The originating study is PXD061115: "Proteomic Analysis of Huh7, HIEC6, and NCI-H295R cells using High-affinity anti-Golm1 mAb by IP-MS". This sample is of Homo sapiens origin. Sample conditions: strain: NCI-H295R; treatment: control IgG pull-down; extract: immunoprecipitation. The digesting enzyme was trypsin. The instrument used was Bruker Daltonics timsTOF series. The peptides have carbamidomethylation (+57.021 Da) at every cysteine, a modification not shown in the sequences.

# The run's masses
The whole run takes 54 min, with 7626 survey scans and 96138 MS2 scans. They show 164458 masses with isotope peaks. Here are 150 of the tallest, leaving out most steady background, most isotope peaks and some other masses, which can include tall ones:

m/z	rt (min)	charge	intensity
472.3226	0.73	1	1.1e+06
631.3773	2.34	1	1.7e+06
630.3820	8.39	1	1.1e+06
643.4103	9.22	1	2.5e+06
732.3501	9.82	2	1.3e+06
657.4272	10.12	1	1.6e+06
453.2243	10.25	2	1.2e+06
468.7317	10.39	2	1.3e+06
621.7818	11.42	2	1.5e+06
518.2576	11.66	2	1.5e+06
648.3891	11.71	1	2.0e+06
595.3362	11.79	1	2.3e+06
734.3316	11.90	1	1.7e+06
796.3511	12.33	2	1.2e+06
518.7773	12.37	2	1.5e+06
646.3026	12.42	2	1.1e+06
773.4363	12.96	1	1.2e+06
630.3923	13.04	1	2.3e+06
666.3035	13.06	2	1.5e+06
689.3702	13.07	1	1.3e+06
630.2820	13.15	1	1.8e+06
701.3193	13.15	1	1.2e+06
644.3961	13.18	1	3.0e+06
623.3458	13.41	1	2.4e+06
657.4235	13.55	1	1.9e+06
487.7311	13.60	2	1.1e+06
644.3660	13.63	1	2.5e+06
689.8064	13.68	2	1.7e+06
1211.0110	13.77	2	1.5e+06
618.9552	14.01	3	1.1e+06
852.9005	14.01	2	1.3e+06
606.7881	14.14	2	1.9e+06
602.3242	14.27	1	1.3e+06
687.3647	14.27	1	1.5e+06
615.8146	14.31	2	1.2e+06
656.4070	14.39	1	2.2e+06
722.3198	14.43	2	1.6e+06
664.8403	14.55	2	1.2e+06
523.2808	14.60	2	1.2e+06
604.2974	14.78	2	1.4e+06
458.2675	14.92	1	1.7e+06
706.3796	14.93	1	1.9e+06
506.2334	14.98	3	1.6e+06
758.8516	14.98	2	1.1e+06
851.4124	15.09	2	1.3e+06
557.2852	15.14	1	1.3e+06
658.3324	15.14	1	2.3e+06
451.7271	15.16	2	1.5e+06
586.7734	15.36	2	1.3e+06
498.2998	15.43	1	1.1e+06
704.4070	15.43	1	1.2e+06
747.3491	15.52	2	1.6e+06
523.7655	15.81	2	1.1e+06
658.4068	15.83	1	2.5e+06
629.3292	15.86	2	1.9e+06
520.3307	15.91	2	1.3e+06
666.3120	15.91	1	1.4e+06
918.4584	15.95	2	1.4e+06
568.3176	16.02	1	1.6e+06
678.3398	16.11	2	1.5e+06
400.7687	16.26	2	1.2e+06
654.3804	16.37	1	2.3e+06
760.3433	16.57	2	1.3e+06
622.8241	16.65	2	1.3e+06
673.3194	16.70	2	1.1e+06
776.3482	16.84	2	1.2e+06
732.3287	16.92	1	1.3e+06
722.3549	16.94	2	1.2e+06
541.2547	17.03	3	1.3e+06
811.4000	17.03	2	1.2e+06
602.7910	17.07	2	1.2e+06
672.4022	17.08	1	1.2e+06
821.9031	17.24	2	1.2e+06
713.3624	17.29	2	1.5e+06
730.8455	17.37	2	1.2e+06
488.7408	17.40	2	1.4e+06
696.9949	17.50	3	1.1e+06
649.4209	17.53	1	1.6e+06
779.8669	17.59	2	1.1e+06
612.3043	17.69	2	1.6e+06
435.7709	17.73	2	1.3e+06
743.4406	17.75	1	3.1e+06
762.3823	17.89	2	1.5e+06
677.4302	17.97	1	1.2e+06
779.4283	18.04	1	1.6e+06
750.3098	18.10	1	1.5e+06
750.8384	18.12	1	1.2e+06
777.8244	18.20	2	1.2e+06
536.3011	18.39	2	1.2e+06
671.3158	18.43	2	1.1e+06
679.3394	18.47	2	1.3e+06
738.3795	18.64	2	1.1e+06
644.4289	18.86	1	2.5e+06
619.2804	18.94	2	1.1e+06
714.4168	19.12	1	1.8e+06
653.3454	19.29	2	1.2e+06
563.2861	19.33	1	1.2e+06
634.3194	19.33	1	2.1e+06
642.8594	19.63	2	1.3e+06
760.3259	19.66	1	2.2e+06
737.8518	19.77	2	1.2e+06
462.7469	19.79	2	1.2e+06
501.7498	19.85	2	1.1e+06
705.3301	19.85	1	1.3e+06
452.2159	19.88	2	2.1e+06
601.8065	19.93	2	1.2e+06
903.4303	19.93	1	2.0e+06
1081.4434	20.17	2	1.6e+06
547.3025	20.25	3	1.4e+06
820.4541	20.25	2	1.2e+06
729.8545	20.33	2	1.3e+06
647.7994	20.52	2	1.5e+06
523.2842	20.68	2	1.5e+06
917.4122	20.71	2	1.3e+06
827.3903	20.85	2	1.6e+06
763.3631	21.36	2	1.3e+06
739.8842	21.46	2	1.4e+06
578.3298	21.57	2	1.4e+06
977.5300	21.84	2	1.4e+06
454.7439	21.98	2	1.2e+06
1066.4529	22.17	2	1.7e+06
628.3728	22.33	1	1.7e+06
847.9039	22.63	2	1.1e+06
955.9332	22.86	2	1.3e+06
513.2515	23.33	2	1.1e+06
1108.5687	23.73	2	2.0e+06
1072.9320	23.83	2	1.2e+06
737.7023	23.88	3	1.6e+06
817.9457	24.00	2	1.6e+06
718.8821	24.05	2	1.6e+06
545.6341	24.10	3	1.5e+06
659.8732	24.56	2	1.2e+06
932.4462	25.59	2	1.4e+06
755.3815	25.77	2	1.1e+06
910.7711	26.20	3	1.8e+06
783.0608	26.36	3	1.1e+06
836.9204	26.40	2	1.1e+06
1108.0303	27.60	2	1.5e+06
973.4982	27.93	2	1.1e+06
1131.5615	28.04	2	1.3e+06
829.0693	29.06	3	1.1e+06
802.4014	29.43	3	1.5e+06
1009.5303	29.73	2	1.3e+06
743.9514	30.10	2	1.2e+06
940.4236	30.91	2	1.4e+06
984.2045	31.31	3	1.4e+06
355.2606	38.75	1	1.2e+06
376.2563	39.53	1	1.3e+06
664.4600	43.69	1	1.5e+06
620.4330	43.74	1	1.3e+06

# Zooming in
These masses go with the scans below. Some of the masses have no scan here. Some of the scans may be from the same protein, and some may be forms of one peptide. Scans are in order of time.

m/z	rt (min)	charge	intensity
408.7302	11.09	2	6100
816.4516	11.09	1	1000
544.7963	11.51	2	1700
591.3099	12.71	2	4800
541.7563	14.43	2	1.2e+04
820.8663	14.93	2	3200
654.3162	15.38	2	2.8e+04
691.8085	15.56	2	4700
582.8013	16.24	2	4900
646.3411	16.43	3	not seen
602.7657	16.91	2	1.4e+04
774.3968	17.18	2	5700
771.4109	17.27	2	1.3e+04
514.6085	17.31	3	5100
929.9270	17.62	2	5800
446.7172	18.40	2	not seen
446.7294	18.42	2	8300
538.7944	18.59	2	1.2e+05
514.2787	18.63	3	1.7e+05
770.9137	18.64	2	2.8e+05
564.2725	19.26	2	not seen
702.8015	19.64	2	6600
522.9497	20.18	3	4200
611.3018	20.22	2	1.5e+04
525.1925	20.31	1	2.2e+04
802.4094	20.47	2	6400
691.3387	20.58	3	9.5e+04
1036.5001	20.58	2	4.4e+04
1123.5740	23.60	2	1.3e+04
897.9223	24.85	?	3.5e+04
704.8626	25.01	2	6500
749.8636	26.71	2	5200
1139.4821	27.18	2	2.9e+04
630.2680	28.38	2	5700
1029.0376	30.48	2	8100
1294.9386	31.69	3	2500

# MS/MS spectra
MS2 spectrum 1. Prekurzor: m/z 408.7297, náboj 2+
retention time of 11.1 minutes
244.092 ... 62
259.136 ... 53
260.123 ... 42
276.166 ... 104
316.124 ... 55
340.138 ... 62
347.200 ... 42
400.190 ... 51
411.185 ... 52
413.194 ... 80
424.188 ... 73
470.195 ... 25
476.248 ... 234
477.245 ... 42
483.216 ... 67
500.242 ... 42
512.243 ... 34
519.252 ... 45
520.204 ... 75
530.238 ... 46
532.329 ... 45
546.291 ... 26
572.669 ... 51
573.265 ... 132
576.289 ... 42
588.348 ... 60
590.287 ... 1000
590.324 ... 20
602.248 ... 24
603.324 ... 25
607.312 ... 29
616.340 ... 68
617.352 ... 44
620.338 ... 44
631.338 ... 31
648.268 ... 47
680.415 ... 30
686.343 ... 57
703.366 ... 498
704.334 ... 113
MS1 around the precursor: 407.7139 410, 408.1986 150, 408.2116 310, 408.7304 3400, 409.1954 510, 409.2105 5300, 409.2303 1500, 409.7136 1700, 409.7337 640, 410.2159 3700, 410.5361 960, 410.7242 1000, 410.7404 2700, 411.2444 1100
Best candidate: LLNEATR, probability 99%
Fragment ions: 244.092: int. NE; 259.136: y2-NH3; 276.166: y2; 347.200: y3; 476.248: y4; 573.265: y5-NH3; 590.287: y5; 686.343: y6-NH3; 703.366: y6

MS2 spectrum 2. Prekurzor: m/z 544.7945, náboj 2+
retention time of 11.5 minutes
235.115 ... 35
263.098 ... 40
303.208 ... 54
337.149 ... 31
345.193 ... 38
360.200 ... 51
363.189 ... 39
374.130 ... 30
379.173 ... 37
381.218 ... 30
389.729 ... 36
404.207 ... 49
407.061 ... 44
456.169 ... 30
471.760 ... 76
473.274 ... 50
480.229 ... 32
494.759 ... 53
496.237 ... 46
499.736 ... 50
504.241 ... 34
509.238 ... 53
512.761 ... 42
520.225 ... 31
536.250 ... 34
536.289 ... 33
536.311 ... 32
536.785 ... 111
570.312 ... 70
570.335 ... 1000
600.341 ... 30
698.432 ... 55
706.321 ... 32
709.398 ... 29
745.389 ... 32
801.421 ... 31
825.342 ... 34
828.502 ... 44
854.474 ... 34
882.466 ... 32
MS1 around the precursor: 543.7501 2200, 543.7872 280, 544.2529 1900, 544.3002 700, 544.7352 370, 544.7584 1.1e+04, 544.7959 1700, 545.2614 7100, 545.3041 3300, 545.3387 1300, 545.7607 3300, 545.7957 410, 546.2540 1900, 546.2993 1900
Best candidate: FDQKPGLQR, probability 95%
Fragment ions: 263.098: b2; 374.130: b3-NH3; 473.274: y4; 536.289: prec-NH3²⁺; 570.335: y5; 698.432: y6

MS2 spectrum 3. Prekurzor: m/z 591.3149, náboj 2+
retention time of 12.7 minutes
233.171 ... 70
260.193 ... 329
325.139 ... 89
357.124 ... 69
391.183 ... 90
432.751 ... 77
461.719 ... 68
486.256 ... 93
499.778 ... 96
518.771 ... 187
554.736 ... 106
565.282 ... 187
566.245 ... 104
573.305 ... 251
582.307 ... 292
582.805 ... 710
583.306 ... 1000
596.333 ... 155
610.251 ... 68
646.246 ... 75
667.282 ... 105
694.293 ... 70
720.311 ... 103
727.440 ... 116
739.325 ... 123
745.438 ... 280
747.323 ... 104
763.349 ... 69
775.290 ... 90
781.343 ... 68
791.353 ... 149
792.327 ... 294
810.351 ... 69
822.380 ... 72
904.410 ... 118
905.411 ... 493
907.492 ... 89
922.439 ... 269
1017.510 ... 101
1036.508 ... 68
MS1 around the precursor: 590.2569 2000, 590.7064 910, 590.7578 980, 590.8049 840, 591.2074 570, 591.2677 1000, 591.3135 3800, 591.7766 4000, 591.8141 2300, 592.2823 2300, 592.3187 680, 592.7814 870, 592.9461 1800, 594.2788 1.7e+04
Best candidate: QGNHTEAALLK, probability 90%
Fragment ions: 260.193: y2; 325.139: b6-H2O²⁺; 432.751: y8-H2O²⁺; 461.719: b9²⁺; 518.771: y10-NH3²⁺; 582.307: prec-H2O²⁺; 582.805: prec-NH3²⁺; 583.306: prec-NH3²⁺ 13C; 667.282: b6; 720.311: b7-H2O; 727.440: y7-H2O; 745.438: y7; 791.353: b8-H2O; 792.327: b8-NH3; 904.410: b9-H2O; 905.411: b9-NH3; 922.439: b9; 1017.510: b10-H2O

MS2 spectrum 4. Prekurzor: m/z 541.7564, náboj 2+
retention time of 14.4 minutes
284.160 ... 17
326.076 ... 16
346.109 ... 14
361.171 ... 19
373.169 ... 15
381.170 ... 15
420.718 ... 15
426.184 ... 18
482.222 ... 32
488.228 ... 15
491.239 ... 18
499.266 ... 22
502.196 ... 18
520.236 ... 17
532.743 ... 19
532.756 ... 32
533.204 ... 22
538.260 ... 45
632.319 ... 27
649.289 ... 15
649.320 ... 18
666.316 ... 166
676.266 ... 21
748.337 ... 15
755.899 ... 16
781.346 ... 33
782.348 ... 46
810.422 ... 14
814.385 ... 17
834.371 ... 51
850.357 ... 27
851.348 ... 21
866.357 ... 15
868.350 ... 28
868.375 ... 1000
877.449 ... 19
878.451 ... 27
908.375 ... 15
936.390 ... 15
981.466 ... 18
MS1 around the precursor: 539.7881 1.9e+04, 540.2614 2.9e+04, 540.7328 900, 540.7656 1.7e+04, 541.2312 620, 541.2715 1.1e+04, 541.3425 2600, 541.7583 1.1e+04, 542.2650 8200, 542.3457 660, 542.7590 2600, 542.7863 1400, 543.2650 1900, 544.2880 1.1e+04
Best candidate: TISDQESFR, probability 99%
Fragment ions: 284.160: b3-H2O; 426.184: y7-NH3²⁺; 482.222: y8-H2O²⁺; 491.239: y8²⁺; 532.756: prec-H2O²⁺; 538.260: y4; 649.289: y5-NH3; 666.316: y5; 781.346: y6; 850.357: y7-H2O; 851.348: y7-NH3; 868.375: y7; 981.466: y8

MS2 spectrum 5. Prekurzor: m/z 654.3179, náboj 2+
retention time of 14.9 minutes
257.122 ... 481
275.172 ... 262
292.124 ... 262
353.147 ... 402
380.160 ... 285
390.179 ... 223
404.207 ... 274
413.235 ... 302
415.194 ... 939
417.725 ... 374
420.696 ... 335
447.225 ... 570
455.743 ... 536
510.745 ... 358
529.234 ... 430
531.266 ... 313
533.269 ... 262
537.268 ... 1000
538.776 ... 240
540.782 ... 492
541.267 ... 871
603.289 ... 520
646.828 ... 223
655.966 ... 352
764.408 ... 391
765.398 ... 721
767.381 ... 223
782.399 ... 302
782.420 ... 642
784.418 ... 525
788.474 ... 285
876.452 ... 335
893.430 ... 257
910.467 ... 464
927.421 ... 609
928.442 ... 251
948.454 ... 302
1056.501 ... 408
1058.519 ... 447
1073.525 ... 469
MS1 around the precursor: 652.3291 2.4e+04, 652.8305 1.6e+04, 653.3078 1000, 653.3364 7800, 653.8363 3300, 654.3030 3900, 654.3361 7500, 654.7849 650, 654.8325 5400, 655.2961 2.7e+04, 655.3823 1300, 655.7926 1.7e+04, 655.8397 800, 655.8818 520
Best candidate: SFYQQLHEQK, probability 99%
Fragment ions: 257.122: int. QQ; 275.172: y2; 380.160: b3-H2O; 404.207: y3; 447.225: y7-NH3²⁺; 455.743: y7²⁺; 533.269: int. YQQL; 537.268: y8²⁺; 541.267: y4; 764.408: y6-H2O; 765.398: y6-NH3; 767.381: b6; 782.420: y6; 893.430: y7-NH3; 910.467: y7; 1056.501: y8-NH3; 1073.525: y8

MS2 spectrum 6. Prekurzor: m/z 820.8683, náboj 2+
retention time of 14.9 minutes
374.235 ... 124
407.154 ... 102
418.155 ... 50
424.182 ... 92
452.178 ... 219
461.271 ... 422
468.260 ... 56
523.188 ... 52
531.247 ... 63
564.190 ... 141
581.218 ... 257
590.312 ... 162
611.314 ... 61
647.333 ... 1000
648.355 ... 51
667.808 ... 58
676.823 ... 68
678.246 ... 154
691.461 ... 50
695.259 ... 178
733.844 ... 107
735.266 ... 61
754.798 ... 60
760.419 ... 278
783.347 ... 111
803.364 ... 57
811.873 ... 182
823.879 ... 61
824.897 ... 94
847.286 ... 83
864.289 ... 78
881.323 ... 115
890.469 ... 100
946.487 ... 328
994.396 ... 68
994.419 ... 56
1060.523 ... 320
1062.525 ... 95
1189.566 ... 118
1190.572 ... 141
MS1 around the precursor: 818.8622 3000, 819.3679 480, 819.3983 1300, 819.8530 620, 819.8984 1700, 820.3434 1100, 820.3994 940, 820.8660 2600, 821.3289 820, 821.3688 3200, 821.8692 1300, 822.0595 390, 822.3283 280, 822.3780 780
Best candidate: SSNYENGEIGESQVK, probability 99%
Fragment ions: 374.235: y3; 407.154: int. NYE; 424.182: a4; 452.178: b4; 461.271: y4; 564.190: b5-NH3; 581.218: b5; 590.312: y5; 647.333: y6; 667.808: y12-H2O²⁺; 676.823: y12²⁺; 695.259: b6; 733.844: y13²⁺; 735.266: b7-NH3; 760.419: y7; 811.873: prec-H2O²⁺; 864.289: b8-NH3; 881.323: b8; 946.487: y9; 994.419: b9; 1060.523: y10; 1189.566: y11; 1190.572: y11 13C

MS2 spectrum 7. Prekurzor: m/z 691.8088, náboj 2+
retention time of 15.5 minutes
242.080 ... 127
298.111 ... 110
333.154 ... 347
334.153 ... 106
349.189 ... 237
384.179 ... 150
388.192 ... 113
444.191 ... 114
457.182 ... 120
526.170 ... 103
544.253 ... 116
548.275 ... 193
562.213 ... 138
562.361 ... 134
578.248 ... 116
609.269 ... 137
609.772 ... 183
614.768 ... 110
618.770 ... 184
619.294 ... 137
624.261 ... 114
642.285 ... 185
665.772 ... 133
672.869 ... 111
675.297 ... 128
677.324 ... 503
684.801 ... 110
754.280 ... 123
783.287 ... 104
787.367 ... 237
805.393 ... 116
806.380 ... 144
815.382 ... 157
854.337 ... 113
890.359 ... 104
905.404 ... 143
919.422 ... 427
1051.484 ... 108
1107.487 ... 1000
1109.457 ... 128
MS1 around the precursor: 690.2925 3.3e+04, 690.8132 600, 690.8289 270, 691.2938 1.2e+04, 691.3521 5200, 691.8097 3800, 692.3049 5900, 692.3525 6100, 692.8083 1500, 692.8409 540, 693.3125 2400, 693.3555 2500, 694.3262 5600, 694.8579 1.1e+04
Best candidate: FQGMNQEQAMAK, probability 99%
Fragment ions: 333.154: b3; 349.189: y3; 609.269: y11-H2O²⁺; 609.772: y11-H2O²⁺ 13C; 677.324: y6; 787.367: y7-H2O; 805.393: y7; 919.422: y8; 1107.487: y10

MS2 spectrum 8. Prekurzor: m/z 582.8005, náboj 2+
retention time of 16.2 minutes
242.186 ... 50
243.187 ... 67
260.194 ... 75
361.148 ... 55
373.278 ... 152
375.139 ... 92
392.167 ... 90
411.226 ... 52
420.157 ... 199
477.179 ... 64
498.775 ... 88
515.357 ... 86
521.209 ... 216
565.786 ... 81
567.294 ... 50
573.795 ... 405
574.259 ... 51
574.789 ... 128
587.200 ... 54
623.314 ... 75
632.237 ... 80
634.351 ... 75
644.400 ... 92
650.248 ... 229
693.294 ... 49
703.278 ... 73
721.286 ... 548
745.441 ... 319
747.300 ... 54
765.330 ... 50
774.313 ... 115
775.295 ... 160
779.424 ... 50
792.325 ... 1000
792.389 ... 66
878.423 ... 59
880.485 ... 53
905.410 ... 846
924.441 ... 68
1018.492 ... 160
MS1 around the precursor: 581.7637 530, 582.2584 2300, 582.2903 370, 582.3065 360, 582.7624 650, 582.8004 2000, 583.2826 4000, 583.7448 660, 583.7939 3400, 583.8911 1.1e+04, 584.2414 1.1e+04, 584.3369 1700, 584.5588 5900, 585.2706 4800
Against scan 3, the neutral mass is about 17.03 Da lighter. Shared peaks include that scan's y2 and y7. Shifted by that mass: that scan's b6 to 650.248, b9 to 905.410.
Best candidate: [Gln->pyro-Glu]-QGNHTEAALLK, probability 99%
Fragment ions: 242.186: y2-H2O; 260.194: y2; 361.148: b7²⁺; 373.278: y3; 392.167: a4; 420.157: b4; 498.775: y9²⁺; 515.357: y5; 521.209: b5; 573.795: prec-H2O²⁺; 632.237: b6-H2O; 644.400: y6; 650.248: b6; 693.294: a7; 703.278: b7-H2O; 721.286: b7; 745.441: y7; 774.313: b8-H2O; 775.295: b8-NH3; 792.325: b8; 905.410: b9; 1018.492: b10

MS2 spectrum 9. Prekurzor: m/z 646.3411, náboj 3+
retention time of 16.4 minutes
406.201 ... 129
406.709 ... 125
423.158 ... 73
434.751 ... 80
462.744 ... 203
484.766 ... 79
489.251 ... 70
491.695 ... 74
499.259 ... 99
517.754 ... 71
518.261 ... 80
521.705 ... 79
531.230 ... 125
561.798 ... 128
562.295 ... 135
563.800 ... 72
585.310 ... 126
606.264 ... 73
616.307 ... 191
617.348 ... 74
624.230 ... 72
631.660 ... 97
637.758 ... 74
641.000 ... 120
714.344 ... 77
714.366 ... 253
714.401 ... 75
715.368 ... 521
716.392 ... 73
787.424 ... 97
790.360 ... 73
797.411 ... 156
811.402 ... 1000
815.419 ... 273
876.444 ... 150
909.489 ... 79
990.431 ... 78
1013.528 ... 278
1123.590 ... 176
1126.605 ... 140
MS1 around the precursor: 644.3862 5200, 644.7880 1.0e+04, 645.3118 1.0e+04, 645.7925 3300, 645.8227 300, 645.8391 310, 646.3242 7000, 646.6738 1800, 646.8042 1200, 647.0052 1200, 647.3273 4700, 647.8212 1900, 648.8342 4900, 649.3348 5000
Best candidate: TREEVVTPTLPEHTATR, probability 90%
Fragment ions: 406.201: y7²⁺; 462.744: y8²⁺; 561.798: y10²⁺; 562.295: y10²⁺ 13C; 563.800: b10²⁺; 585.310: y5; 714.344: y6; 714.366: b6; 787.424: a7; 797.411: b7-H2O; 811.402: y7; 815.419: b7; 909.489: y16-H2O²⁺; 1013.528: b9; 1126.605: b10

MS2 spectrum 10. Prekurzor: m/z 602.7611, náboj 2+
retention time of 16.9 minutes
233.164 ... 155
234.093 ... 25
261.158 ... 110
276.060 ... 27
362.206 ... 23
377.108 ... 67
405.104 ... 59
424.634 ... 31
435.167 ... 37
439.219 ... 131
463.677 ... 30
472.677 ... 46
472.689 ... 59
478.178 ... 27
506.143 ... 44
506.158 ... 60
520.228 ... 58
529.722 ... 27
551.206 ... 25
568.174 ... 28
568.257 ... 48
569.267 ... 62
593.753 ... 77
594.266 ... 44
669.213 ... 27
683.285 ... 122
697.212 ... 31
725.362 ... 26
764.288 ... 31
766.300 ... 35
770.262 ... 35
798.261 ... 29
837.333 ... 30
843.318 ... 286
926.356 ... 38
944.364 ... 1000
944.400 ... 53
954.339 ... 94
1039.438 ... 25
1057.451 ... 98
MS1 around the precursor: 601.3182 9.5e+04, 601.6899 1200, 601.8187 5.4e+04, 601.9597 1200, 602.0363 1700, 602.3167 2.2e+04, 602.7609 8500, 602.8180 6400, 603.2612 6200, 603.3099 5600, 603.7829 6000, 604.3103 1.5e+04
Best candidate: FLTCDEYEK, probability 99%
Fragment ions: 233.164: a2; 261.158: b2; 362.206: b3; 377.108: int. TCD; 405.104: int. CDE; 439.219: y3; 463.677: y7-H2O²⁺; 472.689: y7²⁺; 520.228: y8-H2O²⁺; 568.257: y4; 593.753: prec-H2O²⁺; 683.285: y5; 766.300: b6; 843.318: y6; 926.356: y7-H2O; 944.364: y7; 1039.438: y8-H2O; 1057.451: y8

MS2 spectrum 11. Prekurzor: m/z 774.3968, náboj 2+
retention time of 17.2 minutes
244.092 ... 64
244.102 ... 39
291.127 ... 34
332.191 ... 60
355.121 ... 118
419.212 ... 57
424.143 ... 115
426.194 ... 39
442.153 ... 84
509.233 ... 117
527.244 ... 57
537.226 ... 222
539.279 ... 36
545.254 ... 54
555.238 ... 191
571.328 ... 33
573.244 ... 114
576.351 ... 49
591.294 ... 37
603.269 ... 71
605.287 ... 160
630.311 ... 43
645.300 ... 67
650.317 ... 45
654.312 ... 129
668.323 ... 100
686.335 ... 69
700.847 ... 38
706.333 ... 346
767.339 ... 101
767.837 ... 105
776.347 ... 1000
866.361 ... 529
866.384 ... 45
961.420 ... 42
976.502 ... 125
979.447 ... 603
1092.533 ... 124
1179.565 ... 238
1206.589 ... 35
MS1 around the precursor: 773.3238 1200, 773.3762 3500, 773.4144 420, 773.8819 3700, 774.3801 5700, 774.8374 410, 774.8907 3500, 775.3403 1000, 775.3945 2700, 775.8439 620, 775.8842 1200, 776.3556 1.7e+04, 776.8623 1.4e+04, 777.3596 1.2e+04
Best candidate: VLETEGSQESTVIR, probability 60%
Fragment ions: 668.323: y12²⁺; 976.502: y9; 1206.589: y11

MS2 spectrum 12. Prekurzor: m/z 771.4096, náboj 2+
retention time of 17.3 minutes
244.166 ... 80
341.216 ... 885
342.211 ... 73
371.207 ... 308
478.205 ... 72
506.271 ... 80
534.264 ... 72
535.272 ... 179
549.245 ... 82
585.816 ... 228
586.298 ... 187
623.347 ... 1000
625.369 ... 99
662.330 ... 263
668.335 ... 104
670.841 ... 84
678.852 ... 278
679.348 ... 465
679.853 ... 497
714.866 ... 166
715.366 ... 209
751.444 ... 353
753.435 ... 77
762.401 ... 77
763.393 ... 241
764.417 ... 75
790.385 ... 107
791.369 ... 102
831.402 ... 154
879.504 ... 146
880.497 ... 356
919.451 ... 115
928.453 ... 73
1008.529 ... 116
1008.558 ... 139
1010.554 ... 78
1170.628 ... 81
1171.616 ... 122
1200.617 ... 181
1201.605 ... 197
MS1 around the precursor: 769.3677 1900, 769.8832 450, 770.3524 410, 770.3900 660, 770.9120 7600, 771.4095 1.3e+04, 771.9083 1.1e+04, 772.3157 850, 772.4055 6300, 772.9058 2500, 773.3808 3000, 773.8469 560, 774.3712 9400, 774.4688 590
Best candidate: LSWFQQ[Deamidated]KPGQPPK, probability 85% or LSWFQ[Deamidated]QKPGQPPK, probability 15%
Fragment ions (first sequence): 244.166: y2; 341.216: y3; 534.264: b4; 549.245: int. SWFQ; 623.347: y6; 662.330: b5; 714.866: y12²⁺; 715.366: y12²⁺ 13C; 751.444: y7; 762.401: prec-H2O²⁺; 791.369: b6; 880.497: y8; 919.451: b7; 1008.558: y9; 1201.605: b10

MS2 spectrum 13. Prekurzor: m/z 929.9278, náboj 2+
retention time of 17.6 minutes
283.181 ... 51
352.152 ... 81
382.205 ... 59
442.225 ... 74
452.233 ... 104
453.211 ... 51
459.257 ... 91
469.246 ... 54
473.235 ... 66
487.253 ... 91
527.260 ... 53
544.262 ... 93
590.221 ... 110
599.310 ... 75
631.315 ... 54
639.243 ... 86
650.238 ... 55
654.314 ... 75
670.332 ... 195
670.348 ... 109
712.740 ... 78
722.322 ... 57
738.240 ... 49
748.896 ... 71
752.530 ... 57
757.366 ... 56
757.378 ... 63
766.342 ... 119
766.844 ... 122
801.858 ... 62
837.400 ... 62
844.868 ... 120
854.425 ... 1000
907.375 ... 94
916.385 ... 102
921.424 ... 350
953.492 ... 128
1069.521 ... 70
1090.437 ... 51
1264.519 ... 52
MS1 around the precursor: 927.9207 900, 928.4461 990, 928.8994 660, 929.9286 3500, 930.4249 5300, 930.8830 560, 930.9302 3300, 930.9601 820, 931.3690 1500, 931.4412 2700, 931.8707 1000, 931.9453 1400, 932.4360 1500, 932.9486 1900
Best candidate: VASASAGSCDVPSPFNHR, probability 99%
Fragment ions: 459.257: a6; 469.246: b6-H2O; 487.253: b6; 544.262: b7; 631.315: b8; 670.348: y5; 722.322: y13²⁺; 757.378: y6; 837.400: y7-NH3; 844.868: y16²⁺; 854.425: y7; 921.424: prec-NH3²⁺; 953.492: y8

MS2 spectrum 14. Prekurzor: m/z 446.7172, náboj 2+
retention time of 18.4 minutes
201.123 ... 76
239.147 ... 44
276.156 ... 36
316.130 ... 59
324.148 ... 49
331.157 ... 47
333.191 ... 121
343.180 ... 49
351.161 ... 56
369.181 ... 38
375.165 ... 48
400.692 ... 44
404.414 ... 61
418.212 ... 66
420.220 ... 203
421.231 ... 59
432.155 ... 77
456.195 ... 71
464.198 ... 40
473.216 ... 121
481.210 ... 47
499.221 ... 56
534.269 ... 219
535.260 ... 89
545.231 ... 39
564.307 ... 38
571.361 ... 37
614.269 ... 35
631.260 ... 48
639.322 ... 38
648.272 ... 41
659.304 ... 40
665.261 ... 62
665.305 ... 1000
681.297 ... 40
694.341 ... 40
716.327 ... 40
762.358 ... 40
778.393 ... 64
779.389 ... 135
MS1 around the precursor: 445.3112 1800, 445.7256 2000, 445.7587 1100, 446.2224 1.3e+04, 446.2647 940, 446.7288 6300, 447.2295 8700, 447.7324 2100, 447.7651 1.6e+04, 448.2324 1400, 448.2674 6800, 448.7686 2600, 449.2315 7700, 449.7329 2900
Best candidate: GGLMNSWK, probability 99%
Fragment ions: 324.148: y5-H2O²⁺; 333.191: y2; 418.212: y7²⁺; 420.220: y3; 456.195: b5-NH3; 473.216: b5; 534.269: y4; 648.272: y5-NH3; 665.305: y5; 778.393: y6

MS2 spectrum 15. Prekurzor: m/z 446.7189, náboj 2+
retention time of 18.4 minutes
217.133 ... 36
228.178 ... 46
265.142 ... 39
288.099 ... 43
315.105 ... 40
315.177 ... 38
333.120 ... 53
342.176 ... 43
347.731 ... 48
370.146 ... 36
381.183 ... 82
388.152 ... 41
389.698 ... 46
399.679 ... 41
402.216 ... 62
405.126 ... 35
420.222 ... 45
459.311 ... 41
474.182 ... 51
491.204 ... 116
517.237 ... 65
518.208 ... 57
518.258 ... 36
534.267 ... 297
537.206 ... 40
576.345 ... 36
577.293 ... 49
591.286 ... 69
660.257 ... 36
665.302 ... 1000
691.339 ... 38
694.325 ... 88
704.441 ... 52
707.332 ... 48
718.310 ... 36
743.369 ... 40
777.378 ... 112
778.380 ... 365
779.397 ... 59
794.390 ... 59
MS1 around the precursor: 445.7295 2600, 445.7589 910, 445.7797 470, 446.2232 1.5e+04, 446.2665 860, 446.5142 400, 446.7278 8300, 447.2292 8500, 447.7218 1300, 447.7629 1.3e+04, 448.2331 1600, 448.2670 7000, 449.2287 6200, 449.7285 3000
Same precursor as scan 14 and at about the same time. Shared peaks include that scan's y3, y4, y5 and y6.
Best candidate: GGLMNSWK, probability 95%
Fragment ions: 315.177: y2-H2O; 333.120: int. MNS; 381.183: y6-NH3²⁺; 389.698: y6²⁺; 402.216: y3-H2O; 420.222: y3; 517.237: y4-NH3; 534.267: y4; 665.302: y5; 778.380: y6

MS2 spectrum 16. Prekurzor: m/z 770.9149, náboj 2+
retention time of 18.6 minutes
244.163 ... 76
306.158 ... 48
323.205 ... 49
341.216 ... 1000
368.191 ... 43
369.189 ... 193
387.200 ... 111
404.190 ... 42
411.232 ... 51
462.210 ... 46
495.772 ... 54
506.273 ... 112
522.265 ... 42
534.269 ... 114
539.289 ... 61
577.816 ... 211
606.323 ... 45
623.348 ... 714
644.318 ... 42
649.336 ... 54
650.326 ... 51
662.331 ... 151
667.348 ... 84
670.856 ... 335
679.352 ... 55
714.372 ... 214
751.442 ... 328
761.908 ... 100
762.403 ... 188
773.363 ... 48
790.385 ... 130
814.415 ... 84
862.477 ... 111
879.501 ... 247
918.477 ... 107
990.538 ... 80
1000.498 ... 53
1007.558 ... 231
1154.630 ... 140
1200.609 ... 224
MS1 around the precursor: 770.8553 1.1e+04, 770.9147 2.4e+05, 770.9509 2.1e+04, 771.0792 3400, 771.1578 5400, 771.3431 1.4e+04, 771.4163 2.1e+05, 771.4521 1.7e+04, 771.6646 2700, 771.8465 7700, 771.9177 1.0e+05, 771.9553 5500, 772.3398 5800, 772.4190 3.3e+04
Compared with scan 12, this peptide measures about 0.99 Da lighter. Recurring here: that scan's b4, b5, y2, y3, y6 and y7. Shifted by that mass: that scan's b6 to 790.385, b7 to 918.477, b10 to 1200.609, y8 to 879.501, y9 to 1007.558.
Best candidate: LSWFQQKPGQPPK, probability 99%
Fragment ions: 244.163: y2; 323.205: y3-H2O; 341.216: y3; 369.189: b3-H2O; 387.200: b3; 404.190: int. FQQ; 411.232: int. QKPG; 462.210: int. WFQ; 495.772: y9-NH3²⁺; 506.273: a4; 534.269: b4; 577.816: y10²⁺; 606.323: y6-NH3; 623.348: y6; 644.318: b5-H2O; 649.336: b11²⁺; 662.331: b5; 670.856: y11²⁺; 714.372: y12²⁺; 751.442: y7; 761.908: prec-H2O²⁺; 762.403: prec-NH3²⁺; 773.363: b6-NH3; 790.385: b6; 862.477: y8-NH3; 879.501: y8; 918.477: b7; 990.538: y9-NH3; 1007.558: y9; 1154.630: y10; 1200.609: b10

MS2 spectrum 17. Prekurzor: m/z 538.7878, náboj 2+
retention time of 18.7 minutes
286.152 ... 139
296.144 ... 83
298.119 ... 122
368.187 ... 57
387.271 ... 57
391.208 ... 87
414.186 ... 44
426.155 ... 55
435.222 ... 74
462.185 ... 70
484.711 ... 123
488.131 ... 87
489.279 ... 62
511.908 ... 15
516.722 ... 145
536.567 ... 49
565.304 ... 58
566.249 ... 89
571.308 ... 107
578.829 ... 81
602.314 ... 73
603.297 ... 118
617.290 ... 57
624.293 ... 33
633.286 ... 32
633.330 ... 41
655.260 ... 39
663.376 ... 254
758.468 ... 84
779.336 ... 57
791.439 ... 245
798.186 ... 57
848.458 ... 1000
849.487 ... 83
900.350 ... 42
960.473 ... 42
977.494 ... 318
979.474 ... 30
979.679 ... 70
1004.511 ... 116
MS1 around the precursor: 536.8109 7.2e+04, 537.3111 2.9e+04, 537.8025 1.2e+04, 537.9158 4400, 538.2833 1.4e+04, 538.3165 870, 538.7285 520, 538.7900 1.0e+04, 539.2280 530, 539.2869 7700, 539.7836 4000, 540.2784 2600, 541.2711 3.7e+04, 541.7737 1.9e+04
Best candidate: VEGQEFIVR, probability 99%
Fragment ions: 387.271: y3; 663.376: y5; 791.439: y6; 848.458: y7; 960.473: y8-NH3; 977.494: y8

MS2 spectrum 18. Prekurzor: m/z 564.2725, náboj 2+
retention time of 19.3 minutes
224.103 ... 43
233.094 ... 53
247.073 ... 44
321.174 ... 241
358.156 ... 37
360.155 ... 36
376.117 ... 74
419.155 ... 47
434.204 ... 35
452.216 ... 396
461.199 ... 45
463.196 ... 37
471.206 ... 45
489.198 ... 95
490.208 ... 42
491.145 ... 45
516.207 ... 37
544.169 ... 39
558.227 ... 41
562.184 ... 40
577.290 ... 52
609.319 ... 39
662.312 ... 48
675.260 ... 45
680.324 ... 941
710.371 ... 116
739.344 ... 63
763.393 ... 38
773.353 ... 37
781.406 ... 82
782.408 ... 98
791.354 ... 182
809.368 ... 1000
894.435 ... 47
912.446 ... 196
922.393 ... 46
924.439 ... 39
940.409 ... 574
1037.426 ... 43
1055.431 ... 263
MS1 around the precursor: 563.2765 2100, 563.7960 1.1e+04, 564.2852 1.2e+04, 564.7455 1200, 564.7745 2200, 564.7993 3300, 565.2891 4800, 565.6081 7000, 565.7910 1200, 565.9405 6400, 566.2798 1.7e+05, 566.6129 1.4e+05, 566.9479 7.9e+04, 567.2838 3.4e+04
Best candidate: SQMATSLDFK, probability 90%
Fragment ions: 609.319: y5; 710.371: y6; 763.393: y7-H2O; 781.406: y7; 894.435: y8-H2O; 912.446: y8
Apparently also in the isolation window: ADMEDLMSSK [z=2] - 452.216: y4; 562.184: b5; 680.324: y6; 809.368: y7; 940.409: y8; 1055.431: y9

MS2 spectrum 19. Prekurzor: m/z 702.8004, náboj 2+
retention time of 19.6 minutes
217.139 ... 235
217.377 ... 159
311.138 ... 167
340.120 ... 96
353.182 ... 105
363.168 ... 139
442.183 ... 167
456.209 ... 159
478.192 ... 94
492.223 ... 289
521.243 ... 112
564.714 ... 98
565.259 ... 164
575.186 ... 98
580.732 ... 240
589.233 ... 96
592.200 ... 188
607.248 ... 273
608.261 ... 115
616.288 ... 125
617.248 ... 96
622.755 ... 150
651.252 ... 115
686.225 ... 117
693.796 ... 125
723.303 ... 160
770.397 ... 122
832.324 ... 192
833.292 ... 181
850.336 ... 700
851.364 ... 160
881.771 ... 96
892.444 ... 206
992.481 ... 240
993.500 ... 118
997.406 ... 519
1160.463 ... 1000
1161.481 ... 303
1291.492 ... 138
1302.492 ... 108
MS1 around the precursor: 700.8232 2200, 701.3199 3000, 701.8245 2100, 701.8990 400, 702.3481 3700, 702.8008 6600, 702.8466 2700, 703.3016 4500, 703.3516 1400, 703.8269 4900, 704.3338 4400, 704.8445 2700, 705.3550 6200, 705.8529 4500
Best candidate: LMYFENDSEEK, probability 99%
Fragment ions: 217.139: a2; 492.223: y4; 580.732: y9²⁺; 589.233: y5-H2O; 607.248: y5; 693.796: prec-H2O²⁺; 832.324: y7-H2O; 833.292: y7-NH3; 850.336: y7; 997.406: y8; 1160.463: y9; 1291.492: y10

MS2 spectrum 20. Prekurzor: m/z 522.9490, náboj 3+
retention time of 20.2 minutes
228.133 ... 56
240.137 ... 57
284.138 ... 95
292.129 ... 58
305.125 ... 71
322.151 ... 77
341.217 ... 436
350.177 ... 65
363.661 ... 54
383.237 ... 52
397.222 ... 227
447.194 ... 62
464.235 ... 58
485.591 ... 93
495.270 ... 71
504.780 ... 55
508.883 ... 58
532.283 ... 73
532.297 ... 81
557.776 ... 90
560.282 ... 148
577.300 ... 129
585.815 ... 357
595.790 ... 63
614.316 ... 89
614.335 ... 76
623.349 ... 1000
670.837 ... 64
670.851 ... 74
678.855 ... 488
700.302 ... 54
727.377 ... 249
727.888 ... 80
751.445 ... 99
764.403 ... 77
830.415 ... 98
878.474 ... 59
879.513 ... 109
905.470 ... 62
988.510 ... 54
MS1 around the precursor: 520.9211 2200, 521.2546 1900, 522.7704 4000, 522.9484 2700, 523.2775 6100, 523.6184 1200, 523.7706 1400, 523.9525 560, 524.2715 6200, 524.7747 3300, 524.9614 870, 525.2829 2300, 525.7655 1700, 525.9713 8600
Best candidate: [Delta:H(2)C(2)]-LSWFQQKPGQPPK, probability 40%
Fragment ions: 341.217: y3; 464.235: b7-NH3²⁺; 532.283: int. FQQK; 560.282: b4; 623.349: y6; 670.851: y11²⁺; 751.445: y7; 879.513: y8

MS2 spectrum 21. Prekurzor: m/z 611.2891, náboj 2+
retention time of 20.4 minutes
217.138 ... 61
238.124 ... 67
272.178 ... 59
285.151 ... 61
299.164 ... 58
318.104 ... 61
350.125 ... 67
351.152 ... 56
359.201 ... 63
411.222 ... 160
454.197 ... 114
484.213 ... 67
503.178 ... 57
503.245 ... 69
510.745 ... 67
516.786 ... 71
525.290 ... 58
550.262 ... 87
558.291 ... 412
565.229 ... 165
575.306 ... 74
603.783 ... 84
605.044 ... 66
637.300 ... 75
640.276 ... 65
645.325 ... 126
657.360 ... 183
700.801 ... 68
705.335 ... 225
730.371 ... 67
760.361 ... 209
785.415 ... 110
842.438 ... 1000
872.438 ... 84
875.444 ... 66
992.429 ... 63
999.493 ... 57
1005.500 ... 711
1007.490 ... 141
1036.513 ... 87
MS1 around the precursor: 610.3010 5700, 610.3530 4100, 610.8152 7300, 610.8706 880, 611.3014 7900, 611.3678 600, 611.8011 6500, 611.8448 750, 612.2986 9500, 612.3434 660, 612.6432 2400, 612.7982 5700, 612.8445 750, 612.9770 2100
Best candidate: TDYGQVFTYK, probability 99%
Fragment ions: 411.222: y3; 558.291: y4; 565.229: b5; 657.360: y5; 785.415: y6; 842.438: y7; 1005.500: y8

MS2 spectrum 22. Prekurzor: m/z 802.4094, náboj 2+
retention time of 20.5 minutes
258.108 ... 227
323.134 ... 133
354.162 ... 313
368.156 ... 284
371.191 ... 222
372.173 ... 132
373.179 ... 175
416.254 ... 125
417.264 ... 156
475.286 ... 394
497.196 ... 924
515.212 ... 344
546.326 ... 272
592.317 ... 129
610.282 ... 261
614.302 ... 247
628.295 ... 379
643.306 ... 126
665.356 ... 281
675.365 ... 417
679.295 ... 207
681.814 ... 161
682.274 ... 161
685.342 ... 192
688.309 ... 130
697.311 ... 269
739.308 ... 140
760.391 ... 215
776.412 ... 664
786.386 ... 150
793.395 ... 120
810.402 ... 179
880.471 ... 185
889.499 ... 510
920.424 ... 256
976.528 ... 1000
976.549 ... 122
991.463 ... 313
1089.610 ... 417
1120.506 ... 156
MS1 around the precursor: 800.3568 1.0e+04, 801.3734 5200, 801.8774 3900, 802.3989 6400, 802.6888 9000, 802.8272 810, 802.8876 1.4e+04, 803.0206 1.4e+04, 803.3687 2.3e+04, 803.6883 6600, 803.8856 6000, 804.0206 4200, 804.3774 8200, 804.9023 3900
Best candidate: EQQELSLTEASLQK, probability 99%
Fragment ions: 258.108: b2; 368.156: b3-H2O; 371.191: int. QEL; 475.286: y4; 497.196: b4-H2O; 515.212: b4; 546.326: y5; 610.282: b5-H2O; 628.295: b5; 665.356: y12-NH3²⁺; 675.365: y6; 697.311: b6-H2O; 776.412: y7; 793.395: prec-H2O²⁺; 810.402: b7-H2O; 889.499: y8; 976.528: y9; 1089.610: y10
Apparently also in the isolation window: ELELEACSQELQR [z=2] - 372.173: b3; 614.302: b5; 685.342: b6; 760.391: y6; 920.424: y7; 991.463: y8; 1120.506: y9

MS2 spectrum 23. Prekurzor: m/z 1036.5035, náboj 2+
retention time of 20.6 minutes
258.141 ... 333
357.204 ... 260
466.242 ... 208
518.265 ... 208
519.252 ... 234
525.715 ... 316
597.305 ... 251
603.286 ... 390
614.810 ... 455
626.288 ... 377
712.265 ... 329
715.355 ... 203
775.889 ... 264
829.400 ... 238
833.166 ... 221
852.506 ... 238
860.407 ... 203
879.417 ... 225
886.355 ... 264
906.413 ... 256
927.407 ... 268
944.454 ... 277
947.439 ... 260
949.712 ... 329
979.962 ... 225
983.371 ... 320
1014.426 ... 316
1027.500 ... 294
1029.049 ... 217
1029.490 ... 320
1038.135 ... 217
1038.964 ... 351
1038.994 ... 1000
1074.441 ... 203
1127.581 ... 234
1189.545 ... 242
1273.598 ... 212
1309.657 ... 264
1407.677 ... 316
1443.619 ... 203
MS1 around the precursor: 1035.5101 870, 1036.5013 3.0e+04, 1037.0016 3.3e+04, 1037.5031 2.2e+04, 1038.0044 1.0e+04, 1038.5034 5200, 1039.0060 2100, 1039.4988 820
Best candidate: LAASGEGGLQELSGHFENQK, probability 90%
Fragment ions: 258.141: y2-NH3; 518.265: y4; 715.355: y12²⁺; 944.454: y18²⁺; 979.962: y19²⁺; 1027.500: prec-H2O²⁺; 1407.677: b15

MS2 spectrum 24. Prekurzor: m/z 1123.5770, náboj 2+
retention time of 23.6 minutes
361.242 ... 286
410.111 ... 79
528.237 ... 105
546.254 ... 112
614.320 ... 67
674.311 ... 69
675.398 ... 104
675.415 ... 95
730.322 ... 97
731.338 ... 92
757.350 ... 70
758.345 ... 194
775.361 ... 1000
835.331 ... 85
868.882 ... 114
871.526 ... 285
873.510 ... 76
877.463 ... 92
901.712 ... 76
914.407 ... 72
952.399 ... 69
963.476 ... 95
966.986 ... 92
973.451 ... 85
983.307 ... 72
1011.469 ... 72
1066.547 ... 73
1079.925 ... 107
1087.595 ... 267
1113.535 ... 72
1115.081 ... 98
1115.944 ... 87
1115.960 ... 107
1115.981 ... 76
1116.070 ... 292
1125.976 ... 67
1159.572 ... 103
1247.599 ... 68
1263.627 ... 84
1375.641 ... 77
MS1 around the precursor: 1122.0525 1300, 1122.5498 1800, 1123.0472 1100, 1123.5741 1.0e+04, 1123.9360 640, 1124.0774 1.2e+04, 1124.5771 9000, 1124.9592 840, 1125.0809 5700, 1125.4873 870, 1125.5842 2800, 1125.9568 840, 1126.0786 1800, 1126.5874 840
Best candidate: DIVM[Oxidation]TQTPASVSEPVGGTVTIK, probability 55%
Fragment ions: 361.242: y3; 675.398: y7; 871.526: y9; 877.463: y18-H2O²⁺; 973.451: b9; 1087.595: y11; 1115.081: prec-NH3²⁺; 1159.572: b11; 1375.641: b13

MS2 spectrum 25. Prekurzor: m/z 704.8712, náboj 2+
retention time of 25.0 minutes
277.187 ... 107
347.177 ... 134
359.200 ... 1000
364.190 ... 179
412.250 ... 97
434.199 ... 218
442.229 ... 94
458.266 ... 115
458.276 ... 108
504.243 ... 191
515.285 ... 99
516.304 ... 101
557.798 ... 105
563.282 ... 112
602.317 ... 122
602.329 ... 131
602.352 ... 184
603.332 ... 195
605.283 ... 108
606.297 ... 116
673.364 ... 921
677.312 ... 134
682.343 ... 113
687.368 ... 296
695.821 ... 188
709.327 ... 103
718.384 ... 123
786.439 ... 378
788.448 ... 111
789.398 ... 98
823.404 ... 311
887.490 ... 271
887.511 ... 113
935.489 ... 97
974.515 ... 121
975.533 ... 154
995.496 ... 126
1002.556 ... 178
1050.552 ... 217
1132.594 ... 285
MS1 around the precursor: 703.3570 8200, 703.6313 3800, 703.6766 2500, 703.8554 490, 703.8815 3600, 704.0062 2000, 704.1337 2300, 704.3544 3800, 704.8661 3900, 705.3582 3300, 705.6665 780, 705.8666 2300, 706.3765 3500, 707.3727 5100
Best candidate: IYTASSLASGVPSR, probability 99%
Fragment ions: 359.200: y3; 458.276: y4; 515.285: y5; 557.798: y12-H2O²⁺; 602.329: y6; 605.283: b6-H2O; 673.364: y7; 718.384: b7-H2O; 786.439: y8; 1050.552: b11; 1132.594: y12

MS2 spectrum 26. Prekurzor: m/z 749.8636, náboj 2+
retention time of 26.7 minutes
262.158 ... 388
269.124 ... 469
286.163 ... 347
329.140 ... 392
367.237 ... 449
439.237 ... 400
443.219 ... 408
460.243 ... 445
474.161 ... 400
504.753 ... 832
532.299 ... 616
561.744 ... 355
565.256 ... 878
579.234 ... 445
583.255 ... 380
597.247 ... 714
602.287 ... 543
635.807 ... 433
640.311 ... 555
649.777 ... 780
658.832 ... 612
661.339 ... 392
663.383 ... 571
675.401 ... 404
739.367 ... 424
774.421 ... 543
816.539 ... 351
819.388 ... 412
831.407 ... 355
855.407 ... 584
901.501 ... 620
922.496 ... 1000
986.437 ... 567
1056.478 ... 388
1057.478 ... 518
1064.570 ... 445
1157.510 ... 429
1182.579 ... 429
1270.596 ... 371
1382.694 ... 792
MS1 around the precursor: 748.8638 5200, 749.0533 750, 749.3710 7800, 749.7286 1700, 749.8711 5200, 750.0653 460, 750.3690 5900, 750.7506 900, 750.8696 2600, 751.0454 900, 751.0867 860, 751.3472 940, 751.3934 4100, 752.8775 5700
Best candidate: EVITAMDVMQFSK, probability 80%
Fragment ions: 635.807: y11²⁺; 640.311: y5; 739.367: y6; 1056.478: y9; 1157.510: y10; 1270.596: y11

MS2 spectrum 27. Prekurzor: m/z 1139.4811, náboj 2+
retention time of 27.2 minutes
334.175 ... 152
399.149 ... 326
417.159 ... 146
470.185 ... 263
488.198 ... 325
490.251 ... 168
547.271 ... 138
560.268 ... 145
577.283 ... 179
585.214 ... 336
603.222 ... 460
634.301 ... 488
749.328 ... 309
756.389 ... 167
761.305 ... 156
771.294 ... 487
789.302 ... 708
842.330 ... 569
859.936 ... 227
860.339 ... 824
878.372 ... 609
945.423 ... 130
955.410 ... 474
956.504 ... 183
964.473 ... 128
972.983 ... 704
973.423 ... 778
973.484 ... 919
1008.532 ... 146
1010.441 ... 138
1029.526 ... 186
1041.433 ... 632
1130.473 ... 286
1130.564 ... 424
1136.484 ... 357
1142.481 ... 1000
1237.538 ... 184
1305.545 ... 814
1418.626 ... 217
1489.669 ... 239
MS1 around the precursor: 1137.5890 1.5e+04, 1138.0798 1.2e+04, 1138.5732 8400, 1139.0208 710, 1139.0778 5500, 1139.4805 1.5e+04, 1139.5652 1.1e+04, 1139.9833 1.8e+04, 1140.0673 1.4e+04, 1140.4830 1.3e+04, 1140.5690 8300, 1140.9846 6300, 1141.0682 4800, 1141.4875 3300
Best candidate: EESAADWALYTYEDGSDDLK, probability 99%
Fragment ions: 399.149: b4-H2O; 417.159: b4; 470.185: b5-H2O; 488.198: b5; 490.251: y4; 577.283: y5; 585.214: b6-H2O; 603.222: b6; 634.301: y6; 749.328: y7; 761.305: a7; 771.294: b7-H2O; 789.302: b7; 842.330: b8-H2O; 860.339: b8; 878.372: y8; 945.423: a9; 955.410: b9-H2O; 973.423: b9; 1010.441: y18²⁺; 1041.433: y9; 1130.473: prec-H2O²⁺; 1136.484: b10; 1142.481: y10; 1237.538: b11; 1305.545: y11; 1418.626: y12; 1489.669: y13

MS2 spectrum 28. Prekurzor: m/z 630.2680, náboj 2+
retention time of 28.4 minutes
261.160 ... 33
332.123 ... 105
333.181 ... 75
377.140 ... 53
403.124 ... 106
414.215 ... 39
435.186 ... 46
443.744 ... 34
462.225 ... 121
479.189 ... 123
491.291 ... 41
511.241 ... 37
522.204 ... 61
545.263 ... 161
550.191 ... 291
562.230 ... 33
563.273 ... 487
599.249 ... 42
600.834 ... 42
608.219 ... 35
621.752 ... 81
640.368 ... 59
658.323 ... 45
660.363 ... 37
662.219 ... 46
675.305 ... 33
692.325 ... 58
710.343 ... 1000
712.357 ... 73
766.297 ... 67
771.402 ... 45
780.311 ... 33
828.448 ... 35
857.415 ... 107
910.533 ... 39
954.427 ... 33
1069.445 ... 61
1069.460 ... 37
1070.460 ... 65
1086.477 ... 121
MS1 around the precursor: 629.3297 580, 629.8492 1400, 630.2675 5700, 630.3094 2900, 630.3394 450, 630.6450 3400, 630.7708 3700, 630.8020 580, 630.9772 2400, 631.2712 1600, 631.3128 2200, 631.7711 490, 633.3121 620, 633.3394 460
Best candidate: [Acetyl]-MDNFFTEGTR, probability 99%
Fragment ions: 333.181: y3; 377.140: int. DNF; 403.124: b3; 435.186: int. FTEG; 462.225: y4; 545.263: y5-H2O; 550.191: b4; 563.273: y5; 621.752: prec-NH3²⁺; 692.325: y6-H2O; 710.343: y6; 857.415: y7; 954.427: y8-NH3; 1069.460: y9-NH3; 1086.477: y9

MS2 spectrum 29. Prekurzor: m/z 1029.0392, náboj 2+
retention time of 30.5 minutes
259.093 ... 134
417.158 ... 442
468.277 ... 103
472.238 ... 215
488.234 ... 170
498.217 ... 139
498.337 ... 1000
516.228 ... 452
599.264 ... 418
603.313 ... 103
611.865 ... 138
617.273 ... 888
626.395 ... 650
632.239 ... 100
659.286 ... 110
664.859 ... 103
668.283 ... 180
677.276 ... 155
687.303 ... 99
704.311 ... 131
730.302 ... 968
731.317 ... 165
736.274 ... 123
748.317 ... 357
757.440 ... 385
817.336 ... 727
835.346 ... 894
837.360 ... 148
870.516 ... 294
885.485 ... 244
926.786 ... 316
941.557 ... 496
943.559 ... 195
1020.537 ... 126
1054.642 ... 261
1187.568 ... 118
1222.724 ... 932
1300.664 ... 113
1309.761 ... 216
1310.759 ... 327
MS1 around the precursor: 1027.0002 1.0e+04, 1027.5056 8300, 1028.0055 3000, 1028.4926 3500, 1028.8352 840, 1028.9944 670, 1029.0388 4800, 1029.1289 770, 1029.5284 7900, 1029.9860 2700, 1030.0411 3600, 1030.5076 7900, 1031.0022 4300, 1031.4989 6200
Best candidate: SAEEVTMSPAIAIMQPILR, probability 99%
Fragment ions: 259.093: int. EE; 417.158: b4; 488.234: a5; 498.217: b5-H2O; 498.337: y4; 516.228: b5; 599.264: b6-H2O; 611.865: y11²⁺; 617.273: b6; 626.395: y5; 730.302: b7-H2O; 748.317: b7; 757.440: y6; 817.336: b8-H2O; 835.346: b8; 870.516: y7; 885.485: y16²⁺; 941.557: y8; 1020.537: prec-NH3²⁺; 1054.642: y9; 1187.568: b12; 1222.724: y11; 1309.761: y12; 1310.759: y12 13C

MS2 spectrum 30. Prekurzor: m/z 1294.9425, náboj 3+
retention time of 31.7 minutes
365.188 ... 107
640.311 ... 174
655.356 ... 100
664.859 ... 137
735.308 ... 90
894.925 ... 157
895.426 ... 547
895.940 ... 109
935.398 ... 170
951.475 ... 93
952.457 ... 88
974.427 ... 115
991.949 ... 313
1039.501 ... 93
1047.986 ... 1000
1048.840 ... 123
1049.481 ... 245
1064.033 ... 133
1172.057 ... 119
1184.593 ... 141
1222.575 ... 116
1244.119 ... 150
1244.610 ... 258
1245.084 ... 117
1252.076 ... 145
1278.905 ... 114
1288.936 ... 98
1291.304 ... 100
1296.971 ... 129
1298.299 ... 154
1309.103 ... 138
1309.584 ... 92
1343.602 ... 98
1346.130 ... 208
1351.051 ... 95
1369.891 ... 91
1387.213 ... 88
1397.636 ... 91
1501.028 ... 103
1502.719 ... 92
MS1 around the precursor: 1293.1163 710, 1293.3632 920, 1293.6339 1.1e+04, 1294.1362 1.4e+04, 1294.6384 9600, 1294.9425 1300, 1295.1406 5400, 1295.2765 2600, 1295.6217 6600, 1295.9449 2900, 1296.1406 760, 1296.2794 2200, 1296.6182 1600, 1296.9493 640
Best candidate: NMQEPIALHEMDTSN[Deamidated]GVLLPFYDPDTSIIYLCGK, probability 40% or NMQ[Deamidated]EPIALHEMDTSNGVLLPFYDPDTSIIYLCGK, probability 5%
Fragment ions (first sequence): 640.311: y5; 894.925: y15²⁺; 951.475: y16²⁺; 1039.501: b19-NH3²⁺; 1047.986: b19²⁺; 1288.936: prec-H2O³⁺; 1309.103: b23²⁺

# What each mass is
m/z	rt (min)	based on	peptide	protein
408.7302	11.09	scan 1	LLNEATR	MYO10 (or a close relative)
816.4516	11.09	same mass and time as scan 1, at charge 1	LLNEATR	MYO10 (or a close relative)
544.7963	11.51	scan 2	FDQKPGLQR	CGNL1
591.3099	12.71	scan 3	QGNHTEAALLK	ITPR2
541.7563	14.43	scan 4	TISDQESFR	MYO10
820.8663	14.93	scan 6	SSNYENGEIGESQVK	ITPR2
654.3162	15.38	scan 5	SFYQQLHEQK	ITPR2
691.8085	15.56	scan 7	FQGMNQEQAMAK	MYO10
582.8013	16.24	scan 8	[Gln->pyro-Glu]-QGNHTEAALLK	ITPR2
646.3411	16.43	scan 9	TREEVVTPTLPEHTATR	NXT2
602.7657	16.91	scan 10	FLTCDEYEK	ITPR2
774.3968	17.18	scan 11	VLETEGSQESTVIR (uncertain)	CGNL1, if the peptide is right
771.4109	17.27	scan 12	LSWFQQ[Deamidated]KPGQPPK (site uncertain)	-
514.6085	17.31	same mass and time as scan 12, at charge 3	LSWFQQ[Deamidated]KPGQPPK (site uncertain)	-
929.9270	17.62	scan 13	VASASAGSCDVPSPFNHR	DBN1
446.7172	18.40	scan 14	GGLMNSWK	MYO10
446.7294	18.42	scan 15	GGLMNSWK	MYO10
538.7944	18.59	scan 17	VEGQEFIVR	MYO10
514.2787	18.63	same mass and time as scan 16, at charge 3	LSWFQQKPGQPPK	-
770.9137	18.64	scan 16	LSWFQQKPGQPPK	-
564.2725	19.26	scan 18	SQMATSLDFK	NXT2
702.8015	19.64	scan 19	LMYFENDSEEK	MYO10
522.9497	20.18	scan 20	[Delta:H(2)C(2)]-LSWFQQKPGQPPK (only a guess)	-
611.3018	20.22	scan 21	TDYGQVFTYK	MYO10
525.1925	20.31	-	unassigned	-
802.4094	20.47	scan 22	EQQELSLTEASLQK	MYO10
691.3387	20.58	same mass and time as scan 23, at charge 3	LAASGEGGLQELSGHFENQK	DBN1
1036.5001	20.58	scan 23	LAASGEGGLQELSGHFENQK	DBN1
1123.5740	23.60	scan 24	DIVM[Oxidation]TQTPASVSEPVGGTVTIK (uncertain)	-
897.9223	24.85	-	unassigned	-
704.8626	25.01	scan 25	IYTASSLASGVPSR	-
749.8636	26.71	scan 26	EVITAMDVMQFSK (uncertain)	MYO10, if the peptide is right
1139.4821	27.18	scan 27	EESAADWALYTYEDGSDDLK	DBN1
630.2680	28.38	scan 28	[Acetyl]-MDNFFTEGTR	MYO10
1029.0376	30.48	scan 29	SAEEVTMSPAIAIMQPILR	ITPR2
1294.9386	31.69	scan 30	NMQEPIALHEMDTSN[Deamidated]GVLLPFYDPDTSIIYLCGK (only a guess)	CORO1C, if the peptide is right

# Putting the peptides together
- Scans 1, 4, 7, 14, 15, 17, 19, 21, 22 and 28: 9 peptides of Unconventional myosin-X (MYO10, Q9HD67). These scans cover residues 1-10, 36-45, 299-307, 905-918, 1186-1193, 1246-1256, 1388-1396, 1481-1487 and 1931-1942 of its 2058 residues. 1 of the peptides could also come from a close relative. Scan 26 may belong here too.
- Scans 3, 5, 6, 8, 10 and 29: 5 peptides of Inositol 1,4,5-trisphosphate-gated calcium channel ITPR2 (ITPR2, Q14571). These scans cover residues 80-90, 250-258, 1133-1147, 1792-1801 and 1905-1923 of its 2701 residues.
- Scans 9 and 18: 2 peptides of Isoform 3 of NTF2-related export protein 2 (NXT2, Q9NPJ8-3). These scans cover residues 37-63 of its 197 residues.
- Scans 13, 23 and 27: 3 peptides of Drebrin (DBN1, Q16643). These scans cover residues 23-62 and 300-317 of its 649 residues.